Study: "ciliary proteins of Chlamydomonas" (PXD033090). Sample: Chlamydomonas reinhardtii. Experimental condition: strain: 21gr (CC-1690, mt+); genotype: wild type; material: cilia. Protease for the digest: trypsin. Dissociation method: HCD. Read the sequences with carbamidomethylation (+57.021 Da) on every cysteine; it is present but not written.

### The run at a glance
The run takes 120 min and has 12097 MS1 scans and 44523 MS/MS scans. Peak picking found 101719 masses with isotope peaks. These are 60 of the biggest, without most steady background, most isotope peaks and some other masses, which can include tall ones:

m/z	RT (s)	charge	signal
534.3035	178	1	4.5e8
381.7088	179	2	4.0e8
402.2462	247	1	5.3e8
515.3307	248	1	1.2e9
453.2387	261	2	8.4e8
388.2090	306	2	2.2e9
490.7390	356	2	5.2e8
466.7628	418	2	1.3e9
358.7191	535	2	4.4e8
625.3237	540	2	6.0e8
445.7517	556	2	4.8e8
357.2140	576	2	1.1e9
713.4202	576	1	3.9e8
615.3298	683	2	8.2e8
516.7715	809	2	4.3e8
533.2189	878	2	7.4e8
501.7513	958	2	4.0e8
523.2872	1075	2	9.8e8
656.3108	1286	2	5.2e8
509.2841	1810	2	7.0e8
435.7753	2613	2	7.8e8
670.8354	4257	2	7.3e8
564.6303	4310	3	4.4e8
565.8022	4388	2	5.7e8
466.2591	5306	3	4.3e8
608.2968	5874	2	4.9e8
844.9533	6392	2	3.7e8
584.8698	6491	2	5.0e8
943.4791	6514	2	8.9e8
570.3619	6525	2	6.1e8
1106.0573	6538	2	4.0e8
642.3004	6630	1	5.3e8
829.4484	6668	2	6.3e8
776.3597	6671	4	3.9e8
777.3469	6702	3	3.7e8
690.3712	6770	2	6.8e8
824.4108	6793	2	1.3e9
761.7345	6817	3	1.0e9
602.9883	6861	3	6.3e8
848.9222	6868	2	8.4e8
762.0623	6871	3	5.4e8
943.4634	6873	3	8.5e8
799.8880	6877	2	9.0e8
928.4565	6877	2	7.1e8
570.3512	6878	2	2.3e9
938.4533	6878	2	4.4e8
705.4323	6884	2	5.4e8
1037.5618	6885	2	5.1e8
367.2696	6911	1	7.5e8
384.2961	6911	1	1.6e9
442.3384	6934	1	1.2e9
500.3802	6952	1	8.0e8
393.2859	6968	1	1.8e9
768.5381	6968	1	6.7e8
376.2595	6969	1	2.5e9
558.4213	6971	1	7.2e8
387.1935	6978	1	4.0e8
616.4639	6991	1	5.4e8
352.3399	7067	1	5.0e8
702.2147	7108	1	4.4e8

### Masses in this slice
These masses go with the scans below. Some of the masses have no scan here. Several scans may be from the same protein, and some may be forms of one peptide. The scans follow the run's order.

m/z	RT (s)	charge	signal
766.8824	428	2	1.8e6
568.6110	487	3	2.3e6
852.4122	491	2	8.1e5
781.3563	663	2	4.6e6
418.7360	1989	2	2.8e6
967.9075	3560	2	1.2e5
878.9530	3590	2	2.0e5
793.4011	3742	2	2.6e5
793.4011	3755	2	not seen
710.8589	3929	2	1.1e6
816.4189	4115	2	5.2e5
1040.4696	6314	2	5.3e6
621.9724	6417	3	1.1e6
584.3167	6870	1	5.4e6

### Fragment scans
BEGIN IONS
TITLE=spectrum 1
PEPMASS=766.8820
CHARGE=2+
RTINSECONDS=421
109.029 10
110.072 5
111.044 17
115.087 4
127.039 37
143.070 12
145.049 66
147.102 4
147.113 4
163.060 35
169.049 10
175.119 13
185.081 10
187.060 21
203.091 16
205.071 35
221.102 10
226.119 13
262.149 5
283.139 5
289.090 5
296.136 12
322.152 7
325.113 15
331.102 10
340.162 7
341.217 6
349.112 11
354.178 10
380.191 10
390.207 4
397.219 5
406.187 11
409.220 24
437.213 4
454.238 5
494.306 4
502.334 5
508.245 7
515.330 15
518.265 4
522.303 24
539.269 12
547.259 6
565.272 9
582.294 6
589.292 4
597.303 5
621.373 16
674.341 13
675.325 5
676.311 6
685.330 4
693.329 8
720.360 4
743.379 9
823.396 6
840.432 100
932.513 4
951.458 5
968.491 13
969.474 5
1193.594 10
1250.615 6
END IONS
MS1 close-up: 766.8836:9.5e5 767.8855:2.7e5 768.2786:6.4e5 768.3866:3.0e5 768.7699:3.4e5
What each peak is:
- 175.119: y1
- 262.149: y2
- 390.207: y3
- 518.265: y4
- 743.379: y6
- 840.432: y7
- 968.491: y8
- 1193.594: y10
- 597.303: y10++
- 1250.615: y11
- 674.341: y12++
- 283.139: b4
- 340.162: b5
- 437.213: b6
- 565.272: b7
- 693.329: b8
- 823.396: y7-NH3
- 951.458: y8-NH3
- 322.152: b5-H2O
- 547.259: b7-H2O
- 675.325: b8-H2O
- 676.311: b8-NH3
- 409.220: a6
- 354.178: internal-PQQ
- 380.191: internal-PGPQ
ID: AGGPGPQQPPQQQSR (99%)
Source protein: EF-hand domain-containing protein (CHLRE_07g313850v5, A0A2K3DIJ7)

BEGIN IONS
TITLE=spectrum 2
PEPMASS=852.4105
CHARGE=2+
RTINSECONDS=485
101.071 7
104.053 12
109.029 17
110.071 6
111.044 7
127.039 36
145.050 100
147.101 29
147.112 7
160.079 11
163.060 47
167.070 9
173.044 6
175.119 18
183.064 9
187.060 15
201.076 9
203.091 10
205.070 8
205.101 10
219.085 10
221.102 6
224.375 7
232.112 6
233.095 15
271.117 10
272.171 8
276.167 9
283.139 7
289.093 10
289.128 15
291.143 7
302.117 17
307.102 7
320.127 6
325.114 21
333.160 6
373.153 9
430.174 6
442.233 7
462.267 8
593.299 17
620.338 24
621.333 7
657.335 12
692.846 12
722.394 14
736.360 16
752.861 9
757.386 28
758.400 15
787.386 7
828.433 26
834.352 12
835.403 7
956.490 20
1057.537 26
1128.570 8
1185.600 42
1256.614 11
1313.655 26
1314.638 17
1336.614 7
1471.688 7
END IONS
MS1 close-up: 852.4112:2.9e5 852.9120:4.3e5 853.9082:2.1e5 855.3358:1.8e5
What each peak is:
- 175.119: y1
- 276.167: y2
- 462.267: y4
- 620.338: y6
- 757.386: y7
- 828.433: y8
- 956.490: y9
- 1057.537: y10
- 1128.570: y11
- 1185.600: y12
- 593.299: y12++
- 1256.614: y13
- 1313.655: y14
- 657.335: y14++
- 692.846: y15++
- 736.360: y16++
- 233.095: b2
- 320.127: b3
- 302.117: b3-H2O
- 373.153: b4-H2O
- 430.174: b5-H2O
- 205.101: a2
- 101.071: Imm-Q
- 104.053: Imm-M
- 110.071: Imm-H
ID: MTSAGAGATQAHSASVTR (99%)
Source protein: EF-hand domain-containing protein (CHLRE_07g313850v5, A0A2K3DIJ7)

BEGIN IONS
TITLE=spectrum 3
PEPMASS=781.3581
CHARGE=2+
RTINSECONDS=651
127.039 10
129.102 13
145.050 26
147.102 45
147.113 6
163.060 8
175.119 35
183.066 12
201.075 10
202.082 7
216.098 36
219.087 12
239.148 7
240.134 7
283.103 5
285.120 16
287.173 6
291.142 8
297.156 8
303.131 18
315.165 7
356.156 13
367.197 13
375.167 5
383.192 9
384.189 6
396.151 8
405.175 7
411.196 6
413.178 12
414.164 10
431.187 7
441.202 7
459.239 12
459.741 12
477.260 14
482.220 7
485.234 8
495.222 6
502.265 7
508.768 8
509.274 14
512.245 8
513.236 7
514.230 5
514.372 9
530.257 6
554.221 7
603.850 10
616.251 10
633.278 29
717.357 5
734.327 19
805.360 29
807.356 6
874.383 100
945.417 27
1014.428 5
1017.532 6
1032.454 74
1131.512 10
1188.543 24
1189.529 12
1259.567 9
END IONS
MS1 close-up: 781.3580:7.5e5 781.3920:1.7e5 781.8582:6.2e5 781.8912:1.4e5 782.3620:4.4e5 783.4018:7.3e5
What each peak is: nothing assigned
ID: unidentified

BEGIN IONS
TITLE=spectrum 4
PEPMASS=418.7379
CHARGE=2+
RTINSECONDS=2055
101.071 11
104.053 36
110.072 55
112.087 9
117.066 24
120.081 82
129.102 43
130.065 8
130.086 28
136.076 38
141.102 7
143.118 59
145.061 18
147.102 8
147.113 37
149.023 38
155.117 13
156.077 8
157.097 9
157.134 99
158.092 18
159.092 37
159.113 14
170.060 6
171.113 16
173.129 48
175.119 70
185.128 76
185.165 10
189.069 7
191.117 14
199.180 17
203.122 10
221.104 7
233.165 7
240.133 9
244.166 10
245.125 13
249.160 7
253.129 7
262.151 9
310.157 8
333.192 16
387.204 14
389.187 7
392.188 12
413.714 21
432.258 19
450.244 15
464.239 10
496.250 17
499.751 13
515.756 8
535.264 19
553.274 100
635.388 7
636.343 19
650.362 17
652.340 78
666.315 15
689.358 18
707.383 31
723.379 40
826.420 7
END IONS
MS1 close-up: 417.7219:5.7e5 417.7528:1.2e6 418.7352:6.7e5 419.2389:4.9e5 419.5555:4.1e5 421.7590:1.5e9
What each peak is:
- 175.119: y1
- 262.151: y2
- 496.250: y4
- 553.274: y5
- 652.340: y6
- 723.379: y7
- 185.128: b2
- 158.092: y1-NH3
- 245.125: y2-NH3
- 392.188: y3-NH3
- 535.264: y5-H2O
- 157.134: a2
- 117.066: internal-GS-CO
- 129.102: internal-VG-CO
- 143.118: internal-AV-CO
- 145.061: internal-GS
- 157.097: internal-VG
- 171.113: internal-AV
- 112.087: Imm-R-NH3
- 120.081: Imm-F
ID: LAVGSFSR (90%)
Source protein: EF-hand domain-containing protein (CHLRE_07g313850v5, A0A2K3DIJ7)

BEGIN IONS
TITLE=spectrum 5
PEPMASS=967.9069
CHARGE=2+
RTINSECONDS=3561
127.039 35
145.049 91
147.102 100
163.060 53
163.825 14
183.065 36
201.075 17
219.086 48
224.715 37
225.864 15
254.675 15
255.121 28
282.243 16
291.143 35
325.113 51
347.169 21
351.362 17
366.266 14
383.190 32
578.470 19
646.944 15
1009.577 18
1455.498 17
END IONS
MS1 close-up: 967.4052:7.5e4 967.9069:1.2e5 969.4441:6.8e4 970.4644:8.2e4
What each peak is: nothing assigned
ID: unidentified

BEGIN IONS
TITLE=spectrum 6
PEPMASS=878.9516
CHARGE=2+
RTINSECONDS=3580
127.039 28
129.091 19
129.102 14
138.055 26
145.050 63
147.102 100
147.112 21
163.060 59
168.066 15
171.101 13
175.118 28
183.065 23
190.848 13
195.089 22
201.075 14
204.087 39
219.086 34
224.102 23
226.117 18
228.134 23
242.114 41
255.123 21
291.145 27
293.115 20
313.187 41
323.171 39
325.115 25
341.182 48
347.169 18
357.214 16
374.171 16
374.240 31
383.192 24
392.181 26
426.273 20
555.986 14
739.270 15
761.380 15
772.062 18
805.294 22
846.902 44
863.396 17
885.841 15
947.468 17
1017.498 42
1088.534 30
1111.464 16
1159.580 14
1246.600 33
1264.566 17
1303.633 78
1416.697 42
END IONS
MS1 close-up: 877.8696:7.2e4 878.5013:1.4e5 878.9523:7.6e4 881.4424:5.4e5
What each peak is:
- 175.118: y1
- 761.380: y9
- 1017.498: y12
- 1088.534: y13
- 1159.580: y14
- 1246.600: y15
- 1303.633: y16
- 1416.697: y17
- 242.114: b3
- 341.182: b4
- 224.102: b3-H2O
- 323.171: b4-H2O
- 313.187: a4
- 357.214: internal-GSVL
ID: PGSVLGSAAANAAGSGGVSAR (90%)
Source protein: EF-hand domain-containing protein (CHLRE_07g313850v5, A0A2K3DIJ7)

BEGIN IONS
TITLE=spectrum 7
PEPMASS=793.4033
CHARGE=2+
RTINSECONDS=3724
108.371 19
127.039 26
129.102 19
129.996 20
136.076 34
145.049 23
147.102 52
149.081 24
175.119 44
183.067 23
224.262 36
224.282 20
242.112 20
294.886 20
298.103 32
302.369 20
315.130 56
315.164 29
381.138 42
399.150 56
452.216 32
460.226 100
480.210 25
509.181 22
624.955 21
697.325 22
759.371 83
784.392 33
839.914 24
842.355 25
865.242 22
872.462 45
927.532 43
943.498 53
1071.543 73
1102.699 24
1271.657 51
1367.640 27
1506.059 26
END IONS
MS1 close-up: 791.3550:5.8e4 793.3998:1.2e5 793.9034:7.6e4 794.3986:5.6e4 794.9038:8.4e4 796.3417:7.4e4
What each peak is:
- 175.119: y1
- 460.226: y4
- 759.371: y7
- 872.462: y8
- 943.498: y9
- 1071.543: y10
- 1271.657: y12
- 315.130: b3
- 298.103: b3-NH3
- 399.150: b4-NH3
- 697.325: b7-NH3
- 784.392: precursor-H2O++
ID: QGETVQALALDGNNR (99%)
Source protein: EF-hand domain-containing protein (CHLRE_07g313850v5, A0A2K3DIJ7)

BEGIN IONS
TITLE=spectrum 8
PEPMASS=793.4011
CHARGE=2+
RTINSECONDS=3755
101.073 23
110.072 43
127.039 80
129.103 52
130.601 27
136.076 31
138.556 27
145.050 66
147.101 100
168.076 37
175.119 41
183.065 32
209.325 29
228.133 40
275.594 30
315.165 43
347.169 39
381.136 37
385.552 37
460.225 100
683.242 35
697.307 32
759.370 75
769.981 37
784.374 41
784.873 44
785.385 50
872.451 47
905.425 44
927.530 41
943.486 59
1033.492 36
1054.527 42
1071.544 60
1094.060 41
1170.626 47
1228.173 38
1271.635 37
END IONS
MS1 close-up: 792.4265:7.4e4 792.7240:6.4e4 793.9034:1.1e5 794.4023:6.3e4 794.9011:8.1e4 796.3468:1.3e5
The same precursor as scan 7. The peaks in common include that scan's y1, y4, y7, y8, y9 and y10.
What each peak is:
- 175.119: y1
- 460.225: y4
- 759.370: y7
- 872.451: y8
- 943.486: y9
- 1071.544: y10
- 1170.626: y11
- 1054.527: y10-NH3
- 168.076: b2-H2O
- 697.307: b7-NH3
- 101.073: a1
- 784.873: precursor-NH3++
ID: QGETVQALALDGNNR (99%)
Source protein: EF-hand domain-containing protein (CHLRE_07g313850v5, A0A2K3DIJ7)

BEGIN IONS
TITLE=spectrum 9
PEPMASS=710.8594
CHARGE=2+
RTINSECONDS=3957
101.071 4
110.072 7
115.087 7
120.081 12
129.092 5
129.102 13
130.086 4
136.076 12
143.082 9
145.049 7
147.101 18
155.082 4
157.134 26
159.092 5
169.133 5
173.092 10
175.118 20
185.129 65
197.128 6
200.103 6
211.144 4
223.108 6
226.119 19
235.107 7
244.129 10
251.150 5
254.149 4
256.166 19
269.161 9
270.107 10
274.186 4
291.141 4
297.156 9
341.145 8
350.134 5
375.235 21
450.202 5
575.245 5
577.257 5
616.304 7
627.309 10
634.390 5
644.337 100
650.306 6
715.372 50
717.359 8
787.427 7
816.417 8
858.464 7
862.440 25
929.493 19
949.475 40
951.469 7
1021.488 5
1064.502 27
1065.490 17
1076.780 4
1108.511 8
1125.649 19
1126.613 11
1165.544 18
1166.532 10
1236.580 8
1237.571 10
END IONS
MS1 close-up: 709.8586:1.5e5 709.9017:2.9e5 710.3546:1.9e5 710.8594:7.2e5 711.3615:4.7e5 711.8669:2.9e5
What each peak is: nothing assigned
ID: no peptide assigned

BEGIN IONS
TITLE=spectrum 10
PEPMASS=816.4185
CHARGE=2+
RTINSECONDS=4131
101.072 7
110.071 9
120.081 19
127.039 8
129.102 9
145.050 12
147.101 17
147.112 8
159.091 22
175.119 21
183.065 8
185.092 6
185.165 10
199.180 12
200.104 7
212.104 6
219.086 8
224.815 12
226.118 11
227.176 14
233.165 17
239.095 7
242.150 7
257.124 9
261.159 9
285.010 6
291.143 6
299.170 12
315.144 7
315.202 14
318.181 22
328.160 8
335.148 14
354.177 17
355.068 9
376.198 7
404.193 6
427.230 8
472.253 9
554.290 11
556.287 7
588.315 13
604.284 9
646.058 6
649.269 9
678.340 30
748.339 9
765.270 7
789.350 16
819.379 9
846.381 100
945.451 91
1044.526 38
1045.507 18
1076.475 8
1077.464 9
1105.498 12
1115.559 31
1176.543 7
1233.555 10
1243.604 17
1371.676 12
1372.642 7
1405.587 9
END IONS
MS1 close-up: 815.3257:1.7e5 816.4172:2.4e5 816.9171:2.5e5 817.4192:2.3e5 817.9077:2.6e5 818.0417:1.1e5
What each peak is:
- 175.119: y1
- 604.284: y8
- 846.381: y12
- 945.451: y13
- 1044.526: y14
- 1115.559: y15
- 1243.604: y17
- 1371.676: y19
- 261.159: b2
- 318.181: b3
- 588.315: b7
- 233.165: a2
- 200.104: internal-AGA
- 242.150: internal-AAV
- 257.124: internal-GAGA
- 299.170: internal-GAAV
- 120.081: Imm-F
ID: LFGAGAAVVGGGAGGSGGGGR (99%)
Source protein: EF-hand domain-containing protein (CHLRE_07g313850v5, A0A2K3DIJ7)

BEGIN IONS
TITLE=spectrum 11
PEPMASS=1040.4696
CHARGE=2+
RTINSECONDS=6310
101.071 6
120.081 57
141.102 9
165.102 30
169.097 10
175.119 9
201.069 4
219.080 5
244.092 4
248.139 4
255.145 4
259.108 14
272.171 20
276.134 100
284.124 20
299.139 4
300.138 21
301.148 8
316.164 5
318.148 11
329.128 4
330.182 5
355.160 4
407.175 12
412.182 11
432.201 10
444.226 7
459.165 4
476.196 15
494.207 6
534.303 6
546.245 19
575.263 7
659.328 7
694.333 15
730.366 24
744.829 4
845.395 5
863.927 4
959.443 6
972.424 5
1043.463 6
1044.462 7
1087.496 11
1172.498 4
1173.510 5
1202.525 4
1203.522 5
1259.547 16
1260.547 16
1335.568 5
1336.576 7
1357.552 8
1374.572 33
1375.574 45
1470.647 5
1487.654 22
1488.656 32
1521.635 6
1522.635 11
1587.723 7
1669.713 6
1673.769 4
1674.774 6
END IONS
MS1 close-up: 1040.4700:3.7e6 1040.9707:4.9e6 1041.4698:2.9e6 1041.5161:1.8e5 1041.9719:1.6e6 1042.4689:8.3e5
What each peak is:
- 175.119: y1
- 272.171: y2
- 432.201: y3
- 546.245: y4
- 659.328: y5
- 730.366: y6
- 845.395: y7
- 959.443: y8
- 1087.496: y9
- 1202.525: y10
- 1259.547: y11
- 276.134: b2
- 407.175: b3
- 494.207: b4
- 255.145: y2-NH3
- 259.108: b2-NH3
- 476.196: b4-H2O
- 575.263: b5-H2O
- 248.139: a2
- 201.069: internal-MS-H2O
- 219.080: internal-MS
- 244.092: internal-DQ
- 300.138: internal-MSV-H2O
- 318.148: internal-MSV
- 101.071: Imm-Q
- 120.081: Imm-F
- 1203.522: y10 isotope
- 1260.547: y11 isotope
ID: FQMSVINGDQNDAINCPR via the M+1 peak (90%)
Source protein: Pherophorin domain-containing protein (CHLRE_06g258800v5, A0A2K3DMI5)

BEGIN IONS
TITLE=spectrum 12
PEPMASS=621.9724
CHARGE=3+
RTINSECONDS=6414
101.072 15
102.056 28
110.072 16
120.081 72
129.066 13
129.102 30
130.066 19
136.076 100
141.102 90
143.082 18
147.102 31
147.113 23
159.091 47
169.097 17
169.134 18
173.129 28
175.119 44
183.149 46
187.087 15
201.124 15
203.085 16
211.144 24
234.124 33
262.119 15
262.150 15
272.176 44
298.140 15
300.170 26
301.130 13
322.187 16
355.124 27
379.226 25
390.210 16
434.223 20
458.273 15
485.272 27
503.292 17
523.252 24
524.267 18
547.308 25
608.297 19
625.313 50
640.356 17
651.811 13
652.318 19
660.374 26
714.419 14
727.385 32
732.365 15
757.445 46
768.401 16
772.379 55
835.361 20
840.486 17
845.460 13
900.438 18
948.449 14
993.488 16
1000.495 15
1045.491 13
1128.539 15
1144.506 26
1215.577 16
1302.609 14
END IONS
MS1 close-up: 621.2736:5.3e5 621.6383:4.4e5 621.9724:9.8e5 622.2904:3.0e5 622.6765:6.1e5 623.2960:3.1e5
What each peak is:
- 175.119: y1
- 262.150: y2
- 390.210: y3
- 503.292: y4
- 640.356: y5
- 727.385: y6
- 1000.495: y8
- 1128.539: y10
- 1215.577: y11
- 608.297: y11++
- 1302.609: y12
- 651.811: y12++
- 300.170: b2
- 272.176: a2
- 101.072: Imm-Q
- 110.072: Imm-H
- 120.081: Imm-F
- 159.091: Imm-W
- 652.318: y12++ isotope
ID: IWNFSSGACLSHLQSR via the M+1 peak (99%)
Source protein: EF-hand domain-containing protein (CHLRE_07g313850v5, A0A2K3DIJ7)

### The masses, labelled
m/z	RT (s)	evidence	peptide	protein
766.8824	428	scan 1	AGGPGPQQPPQQQSR	EF-hand domain-containing protein (A0A2K3DIJ7)
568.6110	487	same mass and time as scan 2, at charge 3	MTSAGAGATQAHSASVTR	EF-hand domain-containing protein (A0A2K3DIJ7)
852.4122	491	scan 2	MTSAGAGATQAHSASVTR	EF-hand domain-containing protein (A0A2K3DIJ7)
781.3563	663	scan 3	unlabelled	-
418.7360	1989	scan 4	LAVGSFSR	EF-hand domain-containing protein (A0A2K3DIJ7)
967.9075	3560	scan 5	unlabelled	-
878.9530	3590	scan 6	PGSVLGSAAANAAGSGGVSAR	EF-hand domain-containing protein (A0A2K3DIJ7)
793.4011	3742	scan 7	QGETVQALALDGNNR	EF-hand domain-containing protein (A0A2K3DIJ7)
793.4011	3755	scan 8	QGETVQALALDGNNR	EF-hand domain-containing protein (A0A2K3DIJ7)
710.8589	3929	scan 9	unlabelled	-
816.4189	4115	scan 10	LFGAGAAVVGGGAGGSGGGGR	EF-hand domain-containing protein (A0A2K3DIJ7)
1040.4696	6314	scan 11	FQMSVINGDQNDAINCPR via the M+1 peak	Pherophorin domain-containing protein (A0A2K3DMI5)
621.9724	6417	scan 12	IWNFSSGACLSHLQSR via the M+1 peak	EF-hand domain-containing protein (A0A2K3DIJ7)
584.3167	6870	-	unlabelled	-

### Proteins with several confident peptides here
- Scans 1, 2, 4, 6, 7, 8, 10 and 12: 7 peptides of EF-hand domain-containing protein (CHLRE_07g313850v5, A0A2K3DIJ7). These scans cover residues 262-269, 545-562, 627-642, 811-825, 1013-1033, 1040-1054 and 1204-1224 of its 1309 residues.